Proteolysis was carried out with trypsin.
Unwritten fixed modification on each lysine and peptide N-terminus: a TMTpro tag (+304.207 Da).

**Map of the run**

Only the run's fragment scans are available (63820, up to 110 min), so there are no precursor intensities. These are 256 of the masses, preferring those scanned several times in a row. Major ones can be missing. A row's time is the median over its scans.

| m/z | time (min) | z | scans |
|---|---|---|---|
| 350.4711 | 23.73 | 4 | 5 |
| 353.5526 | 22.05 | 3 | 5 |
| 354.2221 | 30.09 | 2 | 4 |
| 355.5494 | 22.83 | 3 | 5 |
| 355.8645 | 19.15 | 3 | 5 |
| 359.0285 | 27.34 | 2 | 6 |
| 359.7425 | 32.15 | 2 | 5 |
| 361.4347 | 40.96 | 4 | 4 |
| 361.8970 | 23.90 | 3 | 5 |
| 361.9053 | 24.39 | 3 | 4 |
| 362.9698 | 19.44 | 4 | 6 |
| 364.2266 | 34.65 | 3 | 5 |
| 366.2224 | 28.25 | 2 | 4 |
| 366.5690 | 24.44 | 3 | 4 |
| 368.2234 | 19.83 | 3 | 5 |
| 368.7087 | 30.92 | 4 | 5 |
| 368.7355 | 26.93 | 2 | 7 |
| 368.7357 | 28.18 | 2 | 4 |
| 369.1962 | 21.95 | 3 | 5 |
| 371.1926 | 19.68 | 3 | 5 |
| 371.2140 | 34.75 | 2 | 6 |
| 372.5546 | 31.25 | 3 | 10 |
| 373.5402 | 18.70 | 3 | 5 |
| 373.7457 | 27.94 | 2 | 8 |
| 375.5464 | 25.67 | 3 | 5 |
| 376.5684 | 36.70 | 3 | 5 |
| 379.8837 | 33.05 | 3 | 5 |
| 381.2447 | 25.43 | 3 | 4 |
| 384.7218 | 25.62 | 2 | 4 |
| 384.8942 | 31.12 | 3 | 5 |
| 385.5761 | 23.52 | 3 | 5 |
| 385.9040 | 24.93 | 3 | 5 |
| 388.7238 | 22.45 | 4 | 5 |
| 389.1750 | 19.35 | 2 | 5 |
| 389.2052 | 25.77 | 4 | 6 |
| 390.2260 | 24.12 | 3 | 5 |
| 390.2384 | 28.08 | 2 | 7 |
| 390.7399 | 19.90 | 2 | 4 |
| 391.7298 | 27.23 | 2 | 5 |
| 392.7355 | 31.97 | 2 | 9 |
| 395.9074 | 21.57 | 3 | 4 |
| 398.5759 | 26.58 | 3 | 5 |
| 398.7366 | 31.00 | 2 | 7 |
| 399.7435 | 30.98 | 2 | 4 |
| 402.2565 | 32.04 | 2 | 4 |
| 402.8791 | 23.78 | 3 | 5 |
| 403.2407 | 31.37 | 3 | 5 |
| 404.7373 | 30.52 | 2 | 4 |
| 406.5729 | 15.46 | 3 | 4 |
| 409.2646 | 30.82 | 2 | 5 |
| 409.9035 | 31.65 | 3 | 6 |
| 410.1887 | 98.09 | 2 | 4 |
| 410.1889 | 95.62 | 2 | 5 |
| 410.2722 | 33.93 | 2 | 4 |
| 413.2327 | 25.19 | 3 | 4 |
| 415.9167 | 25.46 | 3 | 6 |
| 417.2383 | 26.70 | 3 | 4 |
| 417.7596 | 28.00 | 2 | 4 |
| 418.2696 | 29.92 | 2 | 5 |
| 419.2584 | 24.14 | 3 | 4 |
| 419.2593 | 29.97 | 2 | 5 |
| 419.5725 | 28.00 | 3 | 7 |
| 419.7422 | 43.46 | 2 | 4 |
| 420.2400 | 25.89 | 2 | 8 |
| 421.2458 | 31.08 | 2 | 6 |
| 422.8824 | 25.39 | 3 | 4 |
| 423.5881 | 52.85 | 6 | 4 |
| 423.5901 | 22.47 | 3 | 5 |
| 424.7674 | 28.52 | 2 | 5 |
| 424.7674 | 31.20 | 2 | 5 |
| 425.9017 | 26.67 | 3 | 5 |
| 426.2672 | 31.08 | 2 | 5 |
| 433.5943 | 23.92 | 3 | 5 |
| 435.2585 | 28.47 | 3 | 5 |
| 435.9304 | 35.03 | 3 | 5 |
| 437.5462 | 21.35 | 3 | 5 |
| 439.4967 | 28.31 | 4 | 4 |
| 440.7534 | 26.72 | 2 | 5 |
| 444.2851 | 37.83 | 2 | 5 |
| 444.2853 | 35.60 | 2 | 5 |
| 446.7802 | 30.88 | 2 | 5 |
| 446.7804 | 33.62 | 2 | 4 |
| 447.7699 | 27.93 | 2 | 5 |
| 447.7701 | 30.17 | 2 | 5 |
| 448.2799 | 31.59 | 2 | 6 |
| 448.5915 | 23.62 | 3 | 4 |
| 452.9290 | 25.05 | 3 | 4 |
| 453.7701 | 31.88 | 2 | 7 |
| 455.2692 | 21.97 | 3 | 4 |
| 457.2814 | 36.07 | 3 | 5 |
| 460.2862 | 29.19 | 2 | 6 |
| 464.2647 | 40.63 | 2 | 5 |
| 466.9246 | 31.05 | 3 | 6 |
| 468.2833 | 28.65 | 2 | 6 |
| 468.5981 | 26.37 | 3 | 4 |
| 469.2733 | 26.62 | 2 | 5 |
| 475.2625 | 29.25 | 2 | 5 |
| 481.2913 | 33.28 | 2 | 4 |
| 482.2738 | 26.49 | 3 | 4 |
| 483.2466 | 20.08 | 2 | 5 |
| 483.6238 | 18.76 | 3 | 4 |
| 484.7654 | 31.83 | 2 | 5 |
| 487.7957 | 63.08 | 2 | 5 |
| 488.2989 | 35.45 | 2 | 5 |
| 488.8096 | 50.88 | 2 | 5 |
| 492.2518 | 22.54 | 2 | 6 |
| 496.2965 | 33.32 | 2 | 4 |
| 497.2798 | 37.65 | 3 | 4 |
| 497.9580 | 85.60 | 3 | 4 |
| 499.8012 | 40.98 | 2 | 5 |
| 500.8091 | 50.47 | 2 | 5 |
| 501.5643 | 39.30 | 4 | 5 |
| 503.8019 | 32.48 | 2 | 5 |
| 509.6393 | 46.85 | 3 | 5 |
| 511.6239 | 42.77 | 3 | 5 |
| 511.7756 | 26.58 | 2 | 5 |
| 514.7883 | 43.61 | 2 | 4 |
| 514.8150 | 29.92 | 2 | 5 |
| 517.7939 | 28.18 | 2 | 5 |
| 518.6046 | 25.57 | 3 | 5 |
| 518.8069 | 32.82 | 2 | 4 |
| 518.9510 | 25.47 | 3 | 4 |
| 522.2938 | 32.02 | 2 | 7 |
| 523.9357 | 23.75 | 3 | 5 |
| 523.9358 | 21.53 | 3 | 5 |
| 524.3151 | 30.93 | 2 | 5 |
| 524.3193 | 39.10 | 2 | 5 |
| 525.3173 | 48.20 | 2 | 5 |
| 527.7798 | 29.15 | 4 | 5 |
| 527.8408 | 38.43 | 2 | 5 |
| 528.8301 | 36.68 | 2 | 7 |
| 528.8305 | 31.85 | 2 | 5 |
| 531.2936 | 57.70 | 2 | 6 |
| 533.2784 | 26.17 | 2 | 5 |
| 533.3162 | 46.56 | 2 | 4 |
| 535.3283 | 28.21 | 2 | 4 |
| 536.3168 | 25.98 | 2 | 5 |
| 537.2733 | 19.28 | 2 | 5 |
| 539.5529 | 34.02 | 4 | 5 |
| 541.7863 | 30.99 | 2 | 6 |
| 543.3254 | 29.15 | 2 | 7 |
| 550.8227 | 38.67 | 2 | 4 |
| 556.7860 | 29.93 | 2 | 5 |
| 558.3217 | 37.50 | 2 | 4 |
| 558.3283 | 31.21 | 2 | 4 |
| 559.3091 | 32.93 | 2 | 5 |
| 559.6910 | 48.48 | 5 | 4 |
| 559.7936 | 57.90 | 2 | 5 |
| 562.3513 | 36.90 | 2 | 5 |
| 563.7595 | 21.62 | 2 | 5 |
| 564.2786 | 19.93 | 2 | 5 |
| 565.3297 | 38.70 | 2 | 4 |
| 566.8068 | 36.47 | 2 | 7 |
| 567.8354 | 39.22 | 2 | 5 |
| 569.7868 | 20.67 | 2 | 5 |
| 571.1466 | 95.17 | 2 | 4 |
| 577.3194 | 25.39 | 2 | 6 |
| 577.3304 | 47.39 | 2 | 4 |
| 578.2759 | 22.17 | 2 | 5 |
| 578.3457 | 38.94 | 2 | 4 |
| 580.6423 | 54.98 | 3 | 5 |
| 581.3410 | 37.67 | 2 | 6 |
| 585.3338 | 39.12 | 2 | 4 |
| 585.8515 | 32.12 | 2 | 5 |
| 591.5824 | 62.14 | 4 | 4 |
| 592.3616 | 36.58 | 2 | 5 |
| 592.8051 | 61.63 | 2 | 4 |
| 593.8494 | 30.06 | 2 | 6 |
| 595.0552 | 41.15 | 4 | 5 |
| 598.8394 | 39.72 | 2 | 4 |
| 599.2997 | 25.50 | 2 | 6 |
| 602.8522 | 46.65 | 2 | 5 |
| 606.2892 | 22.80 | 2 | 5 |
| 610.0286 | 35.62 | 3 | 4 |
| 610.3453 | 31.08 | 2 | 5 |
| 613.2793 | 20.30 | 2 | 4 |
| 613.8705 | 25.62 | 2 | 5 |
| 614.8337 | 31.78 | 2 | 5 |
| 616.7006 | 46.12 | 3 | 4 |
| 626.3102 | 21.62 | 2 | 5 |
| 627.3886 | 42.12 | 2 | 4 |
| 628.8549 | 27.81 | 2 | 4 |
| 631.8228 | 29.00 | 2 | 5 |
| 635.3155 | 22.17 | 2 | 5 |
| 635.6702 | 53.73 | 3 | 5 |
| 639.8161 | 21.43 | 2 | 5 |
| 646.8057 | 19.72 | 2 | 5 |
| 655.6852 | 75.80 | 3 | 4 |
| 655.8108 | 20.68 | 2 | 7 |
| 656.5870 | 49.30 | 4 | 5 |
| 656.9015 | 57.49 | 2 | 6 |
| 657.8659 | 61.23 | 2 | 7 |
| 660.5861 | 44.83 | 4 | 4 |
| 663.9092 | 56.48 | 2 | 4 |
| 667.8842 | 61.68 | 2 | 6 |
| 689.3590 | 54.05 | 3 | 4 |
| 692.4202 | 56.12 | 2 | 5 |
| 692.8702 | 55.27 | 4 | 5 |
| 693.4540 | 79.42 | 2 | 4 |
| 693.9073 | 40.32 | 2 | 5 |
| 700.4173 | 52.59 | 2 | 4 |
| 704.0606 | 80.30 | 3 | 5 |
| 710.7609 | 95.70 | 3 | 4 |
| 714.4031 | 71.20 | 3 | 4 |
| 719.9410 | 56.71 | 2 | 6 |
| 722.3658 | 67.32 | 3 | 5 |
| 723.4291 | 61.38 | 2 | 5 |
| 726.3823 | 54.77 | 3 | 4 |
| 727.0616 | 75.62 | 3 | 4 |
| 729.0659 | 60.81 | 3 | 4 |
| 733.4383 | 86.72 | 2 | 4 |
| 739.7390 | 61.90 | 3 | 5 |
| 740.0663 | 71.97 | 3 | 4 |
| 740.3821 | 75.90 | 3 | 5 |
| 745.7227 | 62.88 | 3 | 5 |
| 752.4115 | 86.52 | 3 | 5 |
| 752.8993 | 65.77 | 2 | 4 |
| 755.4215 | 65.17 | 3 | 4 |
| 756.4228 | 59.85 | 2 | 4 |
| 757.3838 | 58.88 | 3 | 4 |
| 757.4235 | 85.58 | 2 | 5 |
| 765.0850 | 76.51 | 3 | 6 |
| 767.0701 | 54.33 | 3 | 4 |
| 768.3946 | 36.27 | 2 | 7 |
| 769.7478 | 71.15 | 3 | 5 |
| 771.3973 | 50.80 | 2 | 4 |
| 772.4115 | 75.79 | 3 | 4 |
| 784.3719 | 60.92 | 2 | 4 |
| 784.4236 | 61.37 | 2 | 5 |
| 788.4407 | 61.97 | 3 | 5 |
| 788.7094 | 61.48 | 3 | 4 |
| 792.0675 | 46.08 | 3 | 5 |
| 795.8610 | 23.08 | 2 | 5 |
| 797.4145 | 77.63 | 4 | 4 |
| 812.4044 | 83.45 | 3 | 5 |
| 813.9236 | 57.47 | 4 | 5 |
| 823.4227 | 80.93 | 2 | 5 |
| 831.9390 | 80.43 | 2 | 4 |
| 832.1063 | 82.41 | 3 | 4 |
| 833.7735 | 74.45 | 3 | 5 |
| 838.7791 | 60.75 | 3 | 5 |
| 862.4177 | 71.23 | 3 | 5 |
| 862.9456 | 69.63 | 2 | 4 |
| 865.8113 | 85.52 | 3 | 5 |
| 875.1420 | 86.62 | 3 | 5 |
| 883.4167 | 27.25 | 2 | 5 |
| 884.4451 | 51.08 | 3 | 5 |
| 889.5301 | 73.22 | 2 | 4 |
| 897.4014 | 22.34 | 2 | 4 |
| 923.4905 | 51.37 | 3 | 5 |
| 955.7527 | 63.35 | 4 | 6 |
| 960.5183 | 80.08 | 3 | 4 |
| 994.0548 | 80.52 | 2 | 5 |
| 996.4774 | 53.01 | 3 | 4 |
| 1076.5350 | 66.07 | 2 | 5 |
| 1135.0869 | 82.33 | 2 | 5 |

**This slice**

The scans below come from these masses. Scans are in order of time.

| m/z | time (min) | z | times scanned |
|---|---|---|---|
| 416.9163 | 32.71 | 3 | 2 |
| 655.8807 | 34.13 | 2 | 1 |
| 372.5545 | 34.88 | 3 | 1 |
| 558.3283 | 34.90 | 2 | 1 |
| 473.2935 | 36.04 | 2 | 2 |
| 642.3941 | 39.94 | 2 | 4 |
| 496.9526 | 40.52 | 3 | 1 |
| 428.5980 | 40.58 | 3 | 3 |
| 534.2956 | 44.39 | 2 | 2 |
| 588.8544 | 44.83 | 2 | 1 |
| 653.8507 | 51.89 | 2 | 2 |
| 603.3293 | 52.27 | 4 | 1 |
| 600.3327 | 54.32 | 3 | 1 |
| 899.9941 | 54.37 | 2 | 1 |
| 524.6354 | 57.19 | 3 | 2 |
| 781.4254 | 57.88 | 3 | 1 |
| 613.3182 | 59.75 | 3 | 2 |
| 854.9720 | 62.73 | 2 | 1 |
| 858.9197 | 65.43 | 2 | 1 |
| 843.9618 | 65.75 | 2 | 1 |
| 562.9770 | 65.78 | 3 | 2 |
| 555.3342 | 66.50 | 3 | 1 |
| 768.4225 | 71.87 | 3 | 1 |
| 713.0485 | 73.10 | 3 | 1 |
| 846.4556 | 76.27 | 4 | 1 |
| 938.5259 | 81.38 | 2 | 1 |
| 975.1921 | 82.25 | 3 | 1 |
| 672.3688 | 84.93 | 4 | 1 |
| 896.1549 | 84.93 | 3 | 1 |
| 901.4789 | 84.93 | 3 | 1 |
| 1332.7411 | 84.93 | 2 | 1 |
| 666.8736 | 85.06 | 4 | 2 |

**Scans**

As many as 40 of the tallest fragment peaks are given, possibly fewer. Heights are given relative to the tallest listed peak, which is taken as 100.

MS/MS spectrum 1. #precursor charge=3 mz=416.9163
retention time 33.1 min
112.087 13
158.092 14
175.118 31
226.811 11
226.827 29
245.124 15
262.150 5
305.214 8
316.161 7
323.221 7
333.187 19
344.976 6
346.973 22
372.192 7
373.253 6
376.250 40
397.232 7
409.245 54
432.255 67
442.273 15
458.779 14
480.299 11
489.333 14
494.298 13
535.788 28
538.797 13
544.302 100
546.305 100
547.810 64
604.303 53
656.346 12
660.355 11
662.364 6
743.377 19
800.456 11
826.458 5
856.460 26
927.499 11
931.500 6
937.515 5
Peaks accounted for: y1 +R 175.118 | y2 +S 262.150 | y3 +A 333.187 | y4 +V 432.255 | y6 +GD 604.303 | b1 +A 376.250 | b2 +L 489.333 | b3++ +R 323.221 | b5++ +GD 409.245 | b6++ +V 458.779 | b7++ +A 494.298 | y1-NH3 158.092 | y2-NH3 245.124 | y3-NH3 316.161 | y7-NH3 743.377 | y7-NH3++ 372.192 | y8-NH3 856.460 | b5-NH3 800.456 | imm. R-NH3 112.087 | whole tag 305.214
ID: ALRGDVASR (99%)

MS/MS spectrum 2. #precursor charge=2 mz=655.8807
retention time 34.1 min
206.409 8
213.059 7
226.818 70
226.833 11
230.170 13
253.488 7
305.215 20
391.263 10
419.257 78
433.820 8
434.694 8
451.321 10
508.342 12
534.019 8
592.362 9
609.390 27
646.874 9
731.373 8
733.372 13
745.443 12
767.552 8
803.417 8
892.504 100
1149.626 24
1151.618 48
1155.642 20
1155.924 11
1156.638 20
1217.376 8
Peaks accounted for: y1 +K 451.321 | y2 +G 508.342 | y3 +T 609.390 | y6 +PGE 892.504 | b1 +N 419.257 | b5 803.417 | y3-NH3 592.362 | a1 391.263 | parent-H2O++ 646.874 | whole tag 305.215
ID: NPGETGK (90%)

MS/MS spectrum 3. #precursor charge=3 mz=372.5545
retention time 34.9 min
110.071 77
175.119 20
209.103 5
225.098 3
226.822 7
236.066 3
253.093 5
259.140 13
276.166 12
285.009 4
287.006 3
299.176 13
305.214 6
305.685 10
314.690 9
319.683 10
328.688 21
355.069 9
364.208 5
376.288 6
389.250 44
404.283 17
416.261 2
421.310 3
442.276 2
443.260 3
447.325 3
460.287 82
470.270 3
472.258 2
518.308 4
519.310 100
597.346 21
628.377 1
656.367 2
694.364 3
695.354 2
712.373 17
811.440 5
Peaks accounted for: y1 +R 175.119 | y2 +T 276.166 | y3 +L 389.250 | y4 +A 460.287 | y5 +H 597.346 | y5++ 299.176 | y6 +D 712.373 | b1 +V 404.283 | b2 +D 519.310 | b3 +H 656.367 | b3++ 328.688 | b4++ +A 364.208 | y2-NH3 259.140 | y4-H2O 442.276 | y4-NH3 443.260 | y6-H2O 694.364 | b3-H2O++ 319.683 | a1 376.288 | a3 628.377 | int(HA) 209.103 | int(DH-CO) 225.098 | int(DH) 253.093 | imm. H 110.071 | whole tag 305.214
ID: VDHALTR (99%)

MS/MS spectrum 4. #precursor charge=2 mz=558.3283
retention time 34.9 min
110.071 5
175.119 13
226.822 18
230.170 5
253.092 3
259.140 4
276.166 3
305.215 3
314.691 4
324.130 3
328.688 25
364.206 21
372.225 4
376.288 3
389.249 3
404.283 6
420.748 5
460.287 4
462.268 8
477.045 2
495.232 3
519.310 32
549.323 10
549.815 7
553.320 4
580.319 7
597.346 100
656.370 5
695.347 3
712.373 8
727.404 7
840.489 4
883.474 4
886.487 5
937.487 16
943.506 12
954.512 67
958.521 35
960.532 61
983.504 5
Same neutral mass as scan 3, at another charge and at about the same time. The peaks in common include that scan's b3, b4++, y1, y2, y3, y4, y5 and y6.
Peaks accounted for: y1 +R 175.119 | y2 +T 276.166 | y3 +L 389.249 | y4 +A 460.287 | y5 +H 597.346 | y6 +D 712.373 | b1 +V 404.283 | b2 +D 519.310 | b3 +H 656.370 | b4 +A 727.404 | b4++ 364.206 | b5 +L 840.489 | b5++ 420.748 | y2-NH3 259.140 | y3-NH3 372.225 | y5-NH3 580.319 | y6-NH3 695.347 | b6-H2O++ 462.268 | a1 376.288 | parent-H2O++ 549.323 | parent-NH3++ 549.815 | int(DH) 253.092 | int(DHA) 324.130 | imm. H 110.071 | whole tag 305.215
ID: VDHALTR (99%)

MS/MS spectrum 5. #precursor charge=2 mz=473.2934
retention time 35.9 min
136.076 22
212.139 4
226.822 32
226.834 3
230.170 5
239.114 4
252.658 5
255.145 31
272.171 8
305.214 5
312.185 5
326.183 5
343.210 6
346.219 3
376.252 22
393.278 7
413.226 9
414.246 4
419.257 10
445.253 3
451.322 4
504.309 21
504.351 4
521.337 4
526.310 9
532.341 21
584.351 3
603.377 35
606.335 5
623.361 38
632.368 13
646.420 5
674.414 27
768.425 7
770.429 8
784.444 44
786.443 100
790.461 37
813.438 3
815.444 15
Peaks accounted for: y2 +PR 272.171 | y3 +A 343.210 | y4 +A 414.246 | y6 +GI 584.351 | b2 +GG 419.257 | b3 +I 532.341 | b4 +A 603.377 | b5 +A 674.414 | y2-NH3 255.145 | y3-NH3 326.183 | a3 504.351 | a5 646.420 | whole tag 305.214
ID: GGIAAPR (75%)
Probable co-eluting peptide: AQQYPLHTR [z=3] - y3 413.226 | b2 504.309 | y4 526.310 | y5 623.361 | b3 632.368

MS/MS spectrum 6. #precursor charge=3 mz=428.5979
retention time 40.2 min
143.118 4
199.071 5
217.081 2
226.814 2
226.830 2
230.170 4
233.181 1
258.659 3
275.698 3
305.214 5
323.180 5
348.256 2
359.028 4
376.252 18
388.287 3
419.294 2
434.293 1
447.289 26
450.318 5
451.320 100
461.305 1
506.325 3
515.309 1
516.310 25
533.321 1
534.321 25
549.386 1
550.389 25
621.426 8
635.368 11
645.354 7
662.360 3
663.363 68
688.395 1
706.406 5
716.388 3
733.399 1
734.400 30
Peaks accounted for: y1 +K 451.320 | y2 +V 550.389 | y2++ 275.698 | y3 +A 621.426 | b1 +A 376.252 | b2 +A 447.289 | b3 +S 534.321 | b4 +E 663.363 | b5 +A 734.400 | y1-NH3 434.293 | b3-H2O 516.310 | b4-H2O 645.354 | b5-H2O 716.388 | a1 348.256 | a2 419.294 | a3 506.325 | a4 635.368 | a5 706.406 | int(SE-H2O) 199.071 | int(SE) 217.081 | whole tag 305.214
ID: AASEAVK (99%)

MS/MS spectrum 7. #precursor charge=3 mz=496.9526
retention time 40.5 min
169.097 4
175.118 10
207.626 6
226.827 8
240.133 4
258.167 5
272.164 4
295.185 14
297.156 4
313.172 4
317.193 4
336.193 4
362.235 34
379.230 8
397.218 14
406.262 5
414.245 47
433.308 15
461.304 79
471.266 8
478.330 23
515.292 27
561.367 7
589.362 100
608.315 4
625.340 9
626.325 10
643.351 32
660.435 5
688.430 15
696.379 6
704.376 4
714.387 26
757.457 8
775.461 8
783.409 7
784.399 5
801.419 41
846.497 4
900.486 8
Peaks accounted for: y1 +R 175.118 | y3 +AA 317.193 | y4 +P 414.245 | y4++ 207.626 | y5 +T 515.292 | y6 +Q 643.351 | y7 +A 714.387 | y8 +S 801.419 | y9 +V 900.486 | b1 +G 362.235 | b2 +V 461.304 | b3 +Q 589.362 | b4 +V 688.430 | b5 +S 775.461 | b6 +A 846.497 | y4-NH3 397.218 | y6-H2O 625.340 | y6-NH3 626.325 | y6-H2O++ 313.172 | y7-H2O 696.379 | y8-H2O 783.409 | y8-NH3 784.399 | b5-H2O 757.457 | a2 433.308 | a3 561.367 | a4 660.435 | int(PA) 169.097 | int(PAA) 240.133
ID: GVQVSAQTPAAR (99%)

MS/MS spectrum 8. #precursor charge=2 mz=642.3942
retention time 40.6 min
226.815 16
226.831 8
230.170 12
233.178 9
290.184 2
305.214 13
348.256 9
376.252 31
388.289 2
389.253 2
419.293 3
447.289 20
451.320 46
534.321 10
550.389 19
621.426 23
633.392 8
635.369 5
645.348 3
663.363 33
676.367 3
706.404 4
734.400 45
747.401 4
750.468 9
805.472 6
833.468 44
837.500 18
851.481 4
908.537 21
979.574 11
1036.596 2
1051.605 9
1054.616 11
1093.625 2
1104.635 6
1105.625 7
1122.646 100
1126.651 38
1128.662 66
Same neutral mass as scan 6, in a different charge state and at about the same time. Shared peaks include that scan's b1, b2, b3, b4, b5, y1, y2 and y3.
Peaks accounted for: y1 +K 451.320 | y2 +V 550.389 | y3 +A 621.426 | y4 +E 750.468 | y5 +S 837.500 | y6 +A 908.537 | b1 +A 376.252 | b2 +A 447.289 | b3 +S 534.321 | b4 +E 663.363 | b5 +A 734.400 | b6 +V 833.468 | b4-H2O 645.348 | a1 348.256 | a2 419.293 | a4 635.369 | a5 706.404 | a6 805.472 | parent-H2O++ 633.392 | whole tag 305.214
ID: AASEAVK (99%)

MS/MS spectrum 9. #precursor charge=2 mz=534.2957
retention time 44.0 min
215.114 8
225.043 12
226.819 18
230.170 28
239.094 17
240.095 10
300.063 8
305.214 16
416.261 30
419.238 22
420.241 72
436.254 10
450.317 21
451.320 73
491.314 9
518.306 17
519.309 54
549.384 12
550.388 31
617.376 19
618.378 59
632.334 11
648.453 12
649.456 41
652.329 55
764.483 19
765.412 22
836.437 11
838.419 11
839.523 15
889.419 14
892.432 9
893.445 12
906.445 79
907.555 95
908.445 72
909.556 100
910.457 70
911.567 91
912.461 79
Peaks accounted for: y4 416.261 | y6 +SE 632.334 | b1 +M 436.254 | b3 +SE 652.329 | b4 +I 765.412 | y2-NH3 215.114 | whole tag 305.214
ID: MSEIAGR (90%)

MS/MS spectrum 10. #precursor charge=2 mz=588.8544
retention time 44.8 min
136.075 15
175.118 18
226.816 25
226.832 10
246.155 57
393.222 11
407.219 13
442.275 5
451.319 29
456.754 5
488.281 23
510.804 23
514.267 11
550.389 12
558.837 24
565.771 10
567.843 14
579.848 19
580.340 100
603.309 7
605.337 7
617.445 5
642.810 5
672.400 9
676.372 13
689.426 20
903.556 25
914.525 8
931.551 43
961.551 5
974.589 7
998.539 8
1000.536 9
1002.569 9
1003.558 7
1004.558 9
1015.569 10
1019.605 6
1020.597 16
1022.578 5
Peaks accounted for: y1 +R 175.118 | y2 +A 246.155 | y4 +LE 488.281 | y5 +D 603.309 | b3 +LRD 689.426 | b5 +LE 931.551 | b3-NH3 672.400 | b5-NH3 914.525 | a5 903.556 | parent-H2O++ 579.848 | parent-NH3++ 580.340
ID: LRDLEAR (80%)

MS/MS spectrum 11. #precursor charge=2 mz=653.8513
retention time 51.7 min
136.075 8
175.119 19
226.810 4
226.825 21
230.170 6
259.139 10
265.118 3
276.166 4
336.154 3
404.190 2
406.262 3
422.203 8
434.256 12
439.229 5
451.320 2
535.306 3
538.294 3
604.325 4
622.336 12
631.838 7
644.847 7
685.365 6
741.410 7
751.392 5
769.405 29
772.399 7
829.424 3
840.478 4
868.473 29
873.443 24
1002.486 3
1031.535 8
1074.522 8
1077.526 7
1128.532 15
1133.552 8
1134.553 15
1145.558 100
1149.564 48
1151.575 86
Peaks accounted for: y1 +R 175.119 | y2 +T 276.166 | y3 +Y 439.229 | y4 +V 538.294 | y5 +F 685.365 | y6 +S 772.399 | y7 +T 873.443 | b1 +E 434.256 | b2 +T 535.306 | b3 +S 622.336 | b4 +F 769.405 | b5 +V 868.473 | b6 +Y 1031.535 | y2-NH3 259.139 | y3-NH3 422.203 | b3-H2O 604.325 | b4-H2O 751.392 | a1 406.262 | a4 741.410 | a5 840.478 | parent-H2O++ 644.847 | int(TSF) 336.154 | imm. Y 136.075
ID: ETSFVYTR (99%)

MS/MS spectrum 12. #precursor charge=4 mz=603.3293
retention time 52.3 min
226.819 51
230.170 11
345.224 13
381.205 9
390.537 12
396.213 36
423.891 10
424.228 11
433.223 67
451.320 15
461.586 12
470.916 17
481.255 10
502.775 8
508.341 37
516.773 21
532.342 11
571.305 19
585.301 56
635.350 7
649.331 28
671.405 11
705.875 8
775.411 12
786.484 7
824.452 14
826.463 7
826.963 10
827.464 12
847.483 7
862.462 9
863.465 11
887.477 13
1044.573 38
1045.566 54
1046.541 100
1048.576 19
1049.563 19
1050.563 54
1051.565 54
Peaks accounted for: y1 +K 451.320 | y2 +G 508.341 | y3 +Y 671.405 | y5 +SE 887.477 | b6++ 481.255 | b7++ +A 516.773 | b8++ +H 585.301 | b8+++ 390.537 | b9++ +Q 649.331 | b9+++ 433.223 | b10++ +L 705.875 | b10+++ 470.916
ID: RAGDEQAHQLISEYGK (99%)

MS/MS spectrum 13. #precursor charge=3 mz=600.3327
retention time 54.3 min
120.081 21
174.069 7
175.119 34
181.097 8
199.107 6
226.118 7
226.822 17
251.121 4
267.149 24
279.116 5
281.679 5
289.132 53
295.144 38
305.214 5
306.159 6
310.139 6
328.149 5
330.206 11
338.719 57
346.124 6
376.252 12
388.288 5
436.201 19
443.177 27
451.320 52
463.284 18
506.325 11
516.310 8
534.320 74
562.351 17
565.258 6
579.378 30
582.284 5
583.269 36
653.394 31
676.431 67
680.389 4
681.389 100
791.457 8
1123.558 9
Peaks accounted for: y1 +K 451.320 | y2 +Q 579.378 | y3 +P 676.431 | y3++ 338.719 | y4 +D 791.457 | b1 +A 376.252 | b2 +S 463.284 | b3 +A 534.320 | b4 +F 681.389 | b8 1123.558 | y2-NH3 562.351 | y2-NH3++ 281.679 | y3-NH3++ 330.206 | b3-H2O 516.310 | a3 506.325 | a4 653.394 | int(PT-H2O) 181.097 | int(PT) 199.107 | int(PQ) 226.118 | int(PTE-H2O) 310.139 | int(PTE) 328.149 | int(TED) 346.124 | int(PTED) 443.177 | imm. F 120.081 | whole tag 305.214
ID: ASAFPTEDPQK (99%)

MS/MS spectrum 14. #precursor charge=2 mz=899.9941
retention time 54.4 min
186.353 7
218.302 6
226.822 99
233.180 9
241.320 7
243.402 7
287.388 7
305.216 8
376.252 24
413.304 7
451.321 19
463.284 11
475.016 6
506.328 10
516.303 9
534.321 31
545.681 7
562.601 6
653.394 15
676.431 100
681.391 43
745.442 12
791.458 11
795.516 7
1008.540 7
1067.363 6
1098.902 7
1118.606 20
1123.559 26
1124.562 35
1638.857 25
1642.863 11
The same neutral mass as scan 13, in a different charge state and at about the same time. The peaks in common include that scan's b1, b2, b3, b4, b8, y1, y3 and y4.
Peaks accounted for: y1 +K 451.321 | y3 +PQ 676.431 | y4 +D 791.458 | y7 +PTE 1118.606 | b1 +A 376.252 | b2 +S 463.284 | b3 +A 534.321 | b4 +F 681.391 | b7 +PTE 1008.540 | b8 +D 1123.559 | a3 506.328 | a4 653.394 | whole tag 305.216 | b8 iso1 1124.562
ID: ASAFPTEDPQK (99%)

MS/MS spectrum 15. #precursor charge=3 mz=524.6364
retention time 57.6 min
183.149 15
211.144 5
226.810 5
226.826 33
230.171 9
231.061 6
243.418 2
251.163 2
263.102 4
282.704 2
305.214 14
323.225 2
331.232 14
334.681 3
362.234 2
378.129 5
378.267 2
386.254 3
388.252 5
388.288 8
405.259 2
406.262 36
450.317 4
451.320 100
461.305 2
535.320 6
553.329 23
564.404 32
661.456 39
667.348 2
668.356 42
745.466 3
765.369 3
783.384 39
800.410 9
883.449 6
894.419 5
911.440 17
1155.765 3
Peaks accounted for: y1 +K 451.320 | y2 +I 564.404 | y2++ 282.704 | y3 +P 661.456 | y3++ 331.232 | b1 +T 406.262 | b2 +F 553.329 | b3 +D 668.356 | b4 +D 783.384 | b5 +Q 911.440 | b2-H2O 535.320 | b4-H2O 765.369 | b5-NH3 894.419 | a1 378.267 | a5 883.449 | int(PI-CO) 183.149 | int(PI) 211.144 | int(DD) 231.061 | int(FD) 263.102 | int(FDD) 378.129 | whole tag 305.214
ID: TFDDQPIK (99%)

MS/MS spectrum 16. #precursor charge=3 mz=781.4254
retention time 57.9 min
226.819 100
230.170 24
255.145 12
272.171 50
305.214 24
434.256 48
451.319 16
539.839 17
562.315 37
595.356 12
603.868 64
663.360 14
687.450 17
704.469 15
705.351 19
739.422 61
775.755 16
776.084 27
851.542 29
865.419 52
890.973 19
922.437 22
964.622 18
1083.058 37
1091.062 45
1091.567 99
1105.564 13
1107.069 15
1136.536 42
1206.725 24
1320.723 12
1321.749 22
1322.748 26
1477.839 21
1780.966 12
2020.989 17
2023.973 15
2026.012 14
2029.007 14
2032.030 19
Peaks accounted for: y2 +PR 272.171 | y3 +K 704.469 | y4 +F 851.542 | y5 +L 964.622 | y6++ +N 539.839 | y7 +Q 1206.725 | y7++ 603.868 | y8 +D 1321.749 | y10 +GV 1477.839 | y10++ 739.422 | y13++ +TSD 890.973 | b1 +E 434.256 | b2 +Q 562.315 | b3 +T 663.360 | b5 +SD 865.419 | b6 +G 922.437 | b8 +VD 1136.536 | y2-NH3 255.145 | y3-NH3 687.450 | y7-NH3++ 595.356 | parent-NH3+++ 775.755 | whole tag 305.214 | parent-NH3+++ iso1 776.084 | y8 iso1 1322.748
ID: EQTSDGVDQNLFKPR (99%)

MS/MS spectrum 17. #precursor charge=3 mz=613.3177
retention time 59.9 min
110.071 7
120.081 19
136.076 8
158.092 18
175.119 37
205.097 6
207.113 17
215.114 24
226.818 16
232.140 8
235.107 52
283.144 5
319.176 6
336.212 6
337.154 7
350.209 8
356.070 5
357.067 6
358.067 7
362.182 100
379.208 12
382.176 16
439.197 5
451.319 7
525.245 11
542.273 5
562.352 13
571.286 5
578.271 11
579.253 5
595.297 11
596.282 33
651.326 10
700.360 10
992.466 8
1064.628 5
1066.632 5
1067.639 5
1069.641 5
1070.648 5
Peaks accounted for: y1 +R 175.119 | y6 700.360 | y8 +YE 992.466 | b3 +GVT 562.352 | b4++ +H 350.209 | y1-NH3 158.092 | imm. H 110.071 | imm. F 120.081 | imm. Y 136.076
ID: GVTHFYEPLDAER (80%)

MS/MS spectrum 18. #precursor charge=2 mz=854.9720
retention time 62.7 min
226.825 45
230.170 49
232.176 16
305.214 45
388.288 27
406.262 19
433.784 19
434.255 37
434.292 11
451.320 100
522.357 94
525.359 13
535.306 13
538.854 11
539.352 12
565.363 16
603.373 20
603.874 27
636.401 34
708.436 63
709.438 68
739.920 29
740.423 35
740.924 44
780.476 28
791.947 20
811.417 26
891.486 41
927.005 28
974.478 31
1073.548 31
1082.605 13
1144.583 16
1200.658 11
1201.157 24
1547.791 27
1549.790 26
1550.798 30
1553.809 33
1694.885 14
Peaks accounted for: y1 +K 451.320 | y2 +N 565.363 | y3 +A 636.401 | b1 +T 406.262 | b2 +E 535.306 | b4 +FE 811.417 | b5 +Y 974.478 | b6 +V 1073.548 | b7 +A 1144.583 | y1-NH3 434.292 | whole tag 305.214
ID: TEFEYVANK (99%)

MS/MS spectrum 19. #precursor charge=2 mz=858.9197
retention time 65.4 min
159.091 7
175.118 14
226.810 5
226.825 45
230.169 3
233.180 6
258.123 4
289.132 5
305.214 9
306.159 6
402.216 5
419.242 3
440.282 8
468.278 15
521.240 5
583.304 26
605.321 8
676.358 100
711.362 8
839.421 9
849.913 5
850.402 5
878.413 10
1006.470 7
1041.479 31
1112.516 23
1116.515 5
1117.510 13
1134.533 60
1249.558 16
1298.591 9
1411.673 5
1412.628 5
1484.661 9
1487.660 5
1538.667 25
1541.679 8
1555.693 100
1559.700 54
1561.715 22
Peaks accounted for: y1 +R 175.118 | y2 +M 306.159 | y3 +I 419.242 | y4 +W 605.321 | y5 +A 676.358 | y7 +SD 878.413 | y8 +Q 1006.470 | y9 +Q 1134.533 | y10 +D 1249.558 | b1 +Y 468.278 | b2 +D 583.304 | b3 +Q 711.362 | b4 +Q 839.421 | b6 +SD 1041.479 | b7 +A 1112.516 | b8 +W 1298.591 | b9 +I 1411.673 | y2-NH3 289.132 | y3-NH3 402.216 | y9-H2O 1116.515 | y9-NH3 1117.510 | a1 440.282 | parent-H2O++ 849.913 | parent-NH3++ 850.402 | int(AW) 258.123 | imm. W 159.091 | whole tag 305.214
ID: YDQQSDAWIMR (99%)

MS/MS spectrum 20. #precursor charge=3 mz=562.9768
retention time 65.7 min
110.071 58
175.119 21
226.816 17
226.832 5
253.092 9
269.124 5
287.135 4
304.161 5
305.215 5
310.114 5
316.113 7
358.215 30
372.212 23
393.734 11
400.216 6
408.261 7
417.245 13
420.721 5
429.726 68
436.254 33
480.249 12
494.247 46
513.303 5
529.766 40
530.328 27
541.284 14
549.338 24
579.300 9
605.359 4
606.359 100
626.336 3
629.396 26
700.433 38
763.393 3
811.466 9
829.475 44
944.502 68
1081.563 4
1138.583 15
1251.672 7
Peaks accounted for: y1 +R 175.119 | y2 +E 304.161 | y3 +L 417.245 | y4 +L 530.328 | y5 +V 629.396 | y6 +A 700.433 | y7 +E 829.475 | y8 +D 944.502 | y9 +H 1081.563 | y9++ 541.284 | y10 +G 1138.583 | y11 +L 1251.672 | y11++ 626.336 | b1 +M 436.254 | b2 +L 549.338 | b3 +G 606.359 | b4++ +H 372.212 | b5++ +D 429.726 | b6++ +E 494.247 | b7++ +A 529.766 | b8++ +V 579.300 | y2-NH3 287.135 | y3-NH3 400.216 | y4-NH3 513.303 | y7-H2O 811.466 | b5-H2O++ 420.721 | a1 408.261 | int(HD) 253.092 | int(GHD) 310.114 | int(DEA) 316.113 | imm. H 110.071 | whole tag 305.215
ID: MLGHDEAVLLER (99%)

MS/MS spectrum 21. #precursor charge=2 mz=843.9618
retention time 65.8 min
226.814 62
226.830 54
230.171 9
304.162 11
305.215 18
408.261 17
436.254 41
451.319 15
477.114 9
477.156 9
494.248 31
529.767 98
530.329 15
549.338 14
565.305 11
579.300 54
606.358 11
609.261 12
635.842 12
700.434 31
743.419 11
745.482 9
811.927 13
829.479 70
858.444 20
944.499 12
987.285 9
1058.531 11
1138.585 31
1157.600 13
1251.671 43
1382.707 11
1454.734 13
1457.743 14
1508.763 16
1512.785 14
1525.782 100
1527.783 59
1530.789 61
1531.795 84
Same neutral mass as scan 20, at another charge and at about the same time. Shared peaks include scan 20's b8++, y2, y4, y6, y7, y8, y10 and y11.
Peaks accounted for: y2 +ER 304.162 | y4 +LL 530.329 | y6 +AV 700.434 | y7 +E 829.479 | y8 +D 944.499 | y10 +GH 1138.585 | y11 +L 1251.671 | b1 +M 436.254 | b2 +L 549.338 | b3 +G 606.358 | b4 +H 743.419 | b5 +D 858.444 | b6++ +E 494.248 | b7 +A 1058.531 | b7++ 529.767 | b8 +V 1157.600 | b8++ 579.300 | b9++ +L 635.842 | a1 408.261 | whole tag 305.215
ID: MLGHDEAVLLER (99%)

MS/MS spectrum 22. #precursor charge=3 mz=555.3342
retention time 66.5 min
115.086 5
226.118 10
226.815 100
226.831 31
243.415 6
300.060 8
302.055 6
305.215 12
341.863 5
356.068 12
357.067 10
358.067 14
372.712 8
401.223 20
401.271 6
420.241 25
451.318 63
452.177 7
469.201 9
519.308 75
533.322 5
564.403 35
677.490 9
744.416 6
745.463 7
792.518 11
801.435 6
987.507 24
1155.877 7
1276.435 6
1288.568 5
Peaks accounted for: y1 +K 451.318 | y2 +L 564.403 | y3 +L 677.490 | y4 +D 792.518 | b1 +D 420.241 | b2 +V 519.308 | b4 +PQ 744.416 | b5 +G 801.435 | b7 +AD 987.507 | int(PQ) 226.118 | int(PQGAD) 469.201 | whole tag 305.215
ID: DVPQGADLLK (99%)

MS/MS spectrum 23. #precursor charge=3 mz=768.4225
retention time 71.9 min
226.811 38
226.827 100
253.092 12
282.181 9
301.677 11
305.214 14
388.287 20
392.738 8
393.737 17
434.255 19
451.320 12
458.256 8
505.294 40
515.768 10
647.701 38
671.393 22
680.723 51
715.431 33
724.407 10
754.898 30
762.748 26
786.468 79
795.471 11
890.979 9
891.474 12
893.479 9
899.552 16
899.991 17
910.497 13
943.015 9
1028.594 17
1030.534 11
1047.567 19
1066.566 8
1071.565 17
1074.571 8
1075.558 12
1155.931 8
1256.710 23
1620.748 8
Peaks accounted for: y4 795.471 | y5 +D 910.497 | y6 +H 1047.567 | y13++ 899.991 | b1 +E 434.255 | b2 +A 505.294 | b4 +PL 715.431 | b5 +A 786.468 | b6 +I 899.552 | b7 +E 1028.594 | b9 +LD 1256.710 | b11++ +HD 754.898 | y5-NH3 893.479 | y6-NH3 1030.534 | y6-NH3++ 515.768 | y13-H2O++ 890.979 | y13-NH3++ 891.474 | parent-NH3+++ 762.748 | int(DH) 253.092 | int(APL) 282.181 | whole tag 305.214
ID: EAPLAIELDHDKVMN (99%)

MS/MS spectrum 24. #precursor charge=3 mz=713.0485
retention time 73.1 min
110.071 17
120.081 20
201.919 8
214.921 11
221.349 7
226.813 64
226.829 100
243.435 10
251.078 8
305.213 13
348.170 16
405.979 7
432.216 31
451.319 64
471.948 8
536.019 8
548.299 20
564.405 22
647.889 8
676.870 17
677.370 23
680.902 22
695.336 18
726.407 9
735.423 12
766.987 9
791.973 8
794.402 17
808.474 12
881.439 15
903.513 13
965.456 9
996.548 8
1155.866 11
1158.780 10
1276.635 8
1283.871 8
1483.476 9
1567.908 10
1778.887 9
Peaks accounted for: y1 +K 451.319 | y2 +I 564.405 | y4 +DE 808.474 | y6 +TS 996.548 | b2 +DQ 548.299 | b3 +M(ox) 695.336 | b4 +V 794.402 | b5 +S 881.439 | imm. F 120.081 | whole tag 305.213
ID: DQM(ox)VSFLTSDEIK (99%)

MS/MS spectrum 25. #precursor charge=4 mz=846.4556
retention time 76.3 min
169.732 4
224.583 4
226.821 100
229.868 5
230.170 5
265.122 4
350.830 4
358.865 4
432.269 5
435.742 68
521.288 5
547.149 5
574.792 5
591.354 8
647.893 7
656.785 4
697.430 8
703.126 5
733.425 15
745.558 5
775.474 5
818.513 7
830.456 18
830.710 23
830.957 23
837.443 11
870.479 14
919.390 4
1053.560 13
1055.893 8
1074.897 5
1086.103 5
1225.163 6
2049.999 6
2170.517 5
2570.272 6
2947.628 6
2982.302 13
Peaks accounted for: y7 870.479 | y7++ 435.742 | b2 +TD 521.288 | b5++ +LDK 591.354 | b6++ +L 647.893 | b7++ +V 697.430 | parent-CH4SO++++ 830.456 | parent-CH4SO++++ iso1 830.710 | parent-CH4SO++++ iso2 830.957
ID: TDLDKLVIEM(ox)ETNGTIDPEEAIRR (60%)

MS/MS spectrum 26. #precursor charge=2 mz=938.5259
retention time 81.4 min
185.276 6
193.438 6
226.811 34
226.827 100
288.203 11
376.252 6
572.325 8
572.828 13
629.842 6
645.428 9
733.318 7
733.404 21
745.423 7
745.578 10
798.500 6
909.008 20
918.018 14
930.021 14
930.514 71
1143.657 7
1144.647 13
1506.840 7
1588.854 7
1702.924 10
Peaks accounted for: y2 +LR 288.203 | y6 745.423 | y9 +IRE 1143.657 | y9++ 572.325 | y10++ +D 629.842 | b1 +A 376.252 | b4 +LED 733.404 | b11 1588.854 | parent-NH3++ 930.021
ID: ALEDIRESIQELR (90%)

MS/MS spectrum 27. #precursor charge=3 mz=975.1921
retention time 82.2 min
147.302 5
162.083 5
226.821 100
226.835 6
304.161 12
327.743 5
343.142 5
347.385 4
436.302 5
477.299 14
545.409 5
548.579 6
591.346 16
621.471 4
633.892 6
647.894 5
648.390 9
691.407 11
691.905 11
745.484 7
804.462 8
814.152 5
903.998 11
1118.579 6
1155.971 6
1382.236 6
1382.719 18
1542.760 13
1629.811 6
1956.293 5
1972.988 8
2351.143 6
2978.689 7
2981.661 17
Peaks accounted for: y2 +ER 304.161 | y13 1542.760 | y14 +S 1629.811 | b3++ +SEK 477.299 | b5++ +PM 591.346 | b6++ +L 647.894 | b7++ +S 691.407 | b11++ 903.998 | b7++ iso1 691.905
ID: SEKPMLSPQAELELLETDER (90%)

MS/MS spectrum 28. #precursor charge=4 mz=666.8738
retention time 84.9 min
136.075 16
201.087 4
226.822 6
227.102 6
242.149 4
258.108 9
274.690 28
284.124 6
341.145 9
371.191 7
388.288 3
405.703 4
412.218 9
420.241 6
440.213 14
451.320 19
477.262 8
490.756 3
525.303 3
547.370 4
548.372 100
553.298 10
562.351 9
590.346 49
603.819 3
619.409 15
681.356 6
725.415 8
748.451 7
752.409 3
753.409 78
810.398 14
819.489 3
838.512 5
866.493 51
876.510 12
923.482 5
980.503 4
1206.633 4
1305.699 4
Peaks accounted for: y1 +K 451.320 | y2 +P 548.372 | y2++ 274.690 | y3 +A 619.409 | y4 +E 748.451 | y5 +A 819.489 | y6 +G 876.510 | b1 +D 420.241 | b2 +G 477.262 | b3 +I 590.346 | b4 +Y 753.409 | b5 +L 866.493 | b9 1206.633 | b10 +V 1305.699 | a3 562.351 | a4 725.415 | int(AE) 201.087 | int(PE) 227.102 | int(IQ) 242.149 | int(QE) 258.108 | int(PEG) 284.124 | int(PEGG) 341.145 | int(IQE) 371.191 | int(PEGGV) 440.213 | int(PEGGVI) 553.298 | imm. Y 136.075
ID: DGIYLPEGGVIQEIGAEAPK (99%)

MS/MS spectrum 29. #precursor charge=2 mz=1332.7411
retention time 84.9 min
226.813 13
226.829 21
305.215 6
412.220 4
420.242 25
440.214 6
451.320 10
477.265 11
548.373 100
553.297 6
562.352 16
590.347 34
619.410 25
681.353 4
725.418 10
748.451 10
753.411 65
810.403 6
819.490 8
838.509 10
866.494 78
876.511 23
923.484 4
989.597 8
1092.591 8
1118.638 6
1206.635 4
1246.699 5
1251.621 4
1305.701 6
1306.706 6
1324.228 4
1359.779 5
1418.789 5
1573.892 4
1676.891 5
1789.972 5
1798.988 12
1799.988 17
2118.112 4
Same neutral mass as scan 28, in a different charge state and at about the same time. Shared peaks include scan 28's b9, b10, y1, y2, y3, y4, y5 and y6.
Peaks accounted for: y1 +K 451.320 | y2 +P 548.373 | y3 +A 619.410 | y4 +E 748.451 | y5 +A 819.490 | y6 +G 876.511 | y7 +I 989.597 | y8 +E 1118.638 | y9 +Q 1246.699 | y10 +I 1359.779 | y15 1798.988 | b1 +D 420.242 | b2 +G 477.265 | b3 +I 590.347 | b4 +Y 753.411 | b5 +L 866.494 | b7 +PE 1092.591 | b9 +GG 1206.635 | b10 +V 1305.701 | b11 +I 1418.789 | a3 562.352 | a4 725.418 | parent-NH3++ 1324.228 | int(PEGGV) 440.214 | int(PEGGVI) 553.297 | whole tag 305.215 | b10 iso1 1306.706 | y15 iso1 1799.988
ID: DGIYLPEGGVIQEIGAEAPK (99%)

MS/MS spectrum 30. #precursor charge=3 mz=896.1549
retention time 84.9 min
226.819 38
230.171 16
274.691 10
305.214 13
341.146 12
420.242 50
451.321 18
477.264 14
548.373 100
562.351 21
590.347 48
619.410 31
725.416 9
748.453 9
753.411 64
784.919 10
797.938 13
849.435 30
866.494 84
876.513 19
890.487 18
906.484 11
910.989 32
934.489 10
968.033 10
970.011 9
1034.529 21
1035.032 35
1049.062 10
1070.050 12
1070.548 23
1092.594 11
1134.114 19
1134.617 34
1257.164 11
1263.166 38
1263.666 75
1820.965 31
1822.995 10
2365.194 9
Relative to scan 29, the neutral mass is about 21.98 Da heavier. Recurring here: that scan's b4, b5, b7, y1, y2, y3, y4 and y6. Moved by the same mass: scan 29's y15 to 1820.965.
Peaks accounted for: y1 +K 451.321 | y2 +P 548.373 | y2++ 274.691 | y3 +A 619.410 | y4 +E 748.453 | y6 +GA 876.513 | y13++ 797.938 | y15 +PE 1820.965 | y15++ 910.989 | y17++ +YL 1049.062 | y19++ +GI 1134.114 | b1 +D 420.242 | b2 +G 477.264 | b3 +I 590.347 | b4 +Y 753.411 | b5 +L 866.494 | b7 +PE 1092.594 | a3 562.351 | a4 725.416 | parent-NH3+++ 890.487 | int(PEGG) 341.146 | whole tag 305.214 | y19++ iso1 1134.617
ID: DGIYLPEGGVIQEIGAEAPK plus a sodium ion in place of a proton (+21.982 Da), site not determined (90%)

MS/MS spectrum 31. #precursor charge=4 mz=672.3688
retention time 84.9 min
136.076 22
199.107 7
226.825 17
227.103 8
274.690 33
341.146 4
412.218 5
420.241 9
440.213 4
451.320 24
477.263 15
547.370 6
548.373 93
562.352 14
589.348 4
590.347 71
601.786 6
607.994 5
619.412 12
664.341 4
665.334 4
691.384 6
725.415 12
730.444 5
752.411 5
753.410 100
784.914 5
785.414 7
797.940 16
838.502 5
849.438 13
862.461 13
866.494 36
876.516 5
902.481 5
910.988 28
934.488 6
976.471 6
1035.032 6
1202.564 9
Same neutral mass as scan 30, at another charge and at about the same time. The peaks in common include scan 30's b5, y1, y2, y2++, y3, y6, y13++ and y15++.
Peaks accounted for: y1 +K 451.320 | y2 +P 548.373 | y2++ 274.690 | y3 +A 619.412 | y6 +GAE 876.516 | y10++ 691.384 | y13++ +GGV 797.940 | y14++ +E 862.461 | y15++ +P 910.988 | b1 +D 420.241 | b2 +G 477.263 | b3 +I 590.347 | b4 +Y 753.410 | b5 +L 866.494 | y4-H2O 730.444 | y15-NH3++ 902.481 | a3 562.352 | a4 725.415 | a5 838.502 | int(PE-CO) 199.107 | int(PE) 227.103 | int(PEGG) 341.146 | int(PEGGV) 440.213 | imm. Y 136.076
ID: DGIYLPEGGVIQEIGAEAPK and a sodium ion in place of a proton (+21.982 Da), position not fixed by the fragments (90%)

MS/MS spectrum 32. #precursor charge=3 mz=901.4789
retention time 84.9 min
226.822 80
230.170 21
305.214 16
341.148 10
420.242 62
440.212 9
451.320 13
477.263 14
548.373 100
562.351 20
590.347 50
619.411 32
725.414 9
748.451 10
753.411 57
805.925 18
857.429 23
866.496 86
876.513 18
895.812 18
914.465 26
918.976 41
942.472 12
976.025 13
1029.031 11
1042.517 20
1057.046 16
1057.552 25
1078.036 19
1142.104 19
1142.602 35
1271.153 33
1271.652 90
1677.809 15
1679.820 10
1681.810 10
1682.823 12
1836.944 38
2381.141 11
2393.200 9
Relative to scan 29, this peptide measures about 37.95 Da heavier. Shared peaks include that scan's b3, b4, b5, y1, y2, y3, y4 and y6. Shifted by that mass: that scan's y15 to 1836.944.
Peaks accounted for: y1 +K 451.320 | y2 +P 548.373 | y3 +A 619.411 | y4 +E 748.451 | y6 +GA 876.513 | y13++ 805.925 | y15 +PE 1836.944 | y15++ 918.976 | y17++ +YL 1057.046 | y19++ +GI 1142.104 | b1 +D 420.242 | b2 +G 477.263 | b3 +I 590.347 | b4 +Y 753.411 | b5 +L 866.496 | a3 562.351 | a4 725.414 | parent-NH3+++ 895.812 | int(PEGG) 341.148 | int(PEGGV) 440.212 | whole tag 305.214 | y17++ iso1 1057.552 | y19++ iso1 1142.602
ID: DGIYLPEGGVIQEIGAEAPK, carrying a calcium ion in place of two protons (+37.947 Da) at an undetermined site (90%)

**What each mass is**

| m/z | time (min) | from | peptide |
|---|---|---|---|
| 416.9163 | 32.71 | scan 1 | ALRGDVASR |
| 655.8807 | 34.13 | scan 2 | NPGETGK |
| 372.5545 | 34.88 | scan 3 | VDHALTR |
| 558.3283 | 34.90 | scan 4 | VDHALTR |
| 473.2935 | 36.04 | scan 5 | GGIAAPR (uncertain) |
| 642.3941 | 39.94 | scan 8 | AASEAVK |
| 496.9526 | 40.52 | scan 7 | GVQVSAQTPAAR |
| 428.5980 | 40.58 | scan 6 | AASEAVK |
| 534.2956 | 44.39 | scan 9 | MSEIAGR |
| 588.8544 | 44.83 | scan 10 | LRDLEAR (uncertain) |
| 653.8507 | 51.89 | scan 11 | ETSFVYTR |
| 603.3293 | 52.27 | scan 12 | RAGDEQAHQLISEYGK |
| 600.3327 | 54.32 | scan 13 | ASAFPTEDPQK |
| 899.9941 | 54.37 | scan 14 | ASAFPTEDPQK |
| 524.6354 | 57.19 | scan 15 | TFDDQPIK |
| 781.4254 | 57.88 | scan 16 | EQTSDGVDQNLFKPR |
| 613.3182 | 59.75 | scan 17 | GVTHFYEPLDAER (uncertain) |
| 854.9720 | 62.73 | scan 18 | TEFEYVANK |
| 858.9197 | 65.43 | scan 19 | YDQQSDAWIMR |
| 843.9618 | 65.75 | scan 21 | MLGHDEAVLLER |
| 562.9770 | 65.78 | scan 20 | MLGHDEAVLLER |
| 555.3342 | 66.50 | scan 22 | DVPQGADLLK |
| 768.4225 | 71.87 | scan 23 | EAPLAIELDHDKVMN |
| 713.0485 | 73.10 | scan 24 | DQM(ox)VSFLTSDEIK |
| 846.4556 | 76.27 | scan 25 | TDLDKLVIEM(ox)ETNGTIDPEEAIRR (uncertain) |
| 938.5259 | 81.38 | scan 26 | ALEDIRESIQELR |
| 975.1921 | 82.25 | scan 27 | SEKPMLSPQAELELLETDER |
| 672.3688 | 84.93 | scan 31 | DGIYLPEGGVIQEIGAEAPK with a sodium ion in place of a proton (+21.982 Da); the site is not settled |
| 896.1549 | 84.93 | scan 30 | DGIYLPEGGVIQEIGAEAPK with a sodium ion in place of a proton (+21.982 Da) (unlocalised) |
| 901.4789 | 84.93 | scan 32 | DGIYLPEGGVIQEIGAEAPK, carrying a calcium ion in place of two protons (+37.947 Da) at an undetermined site |
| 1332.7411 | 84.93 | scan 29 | DGIYLPEGGVIQEIGAEAPK |
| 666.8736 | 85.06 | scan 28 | DGIYLPEGGVIQEIGAEAPK |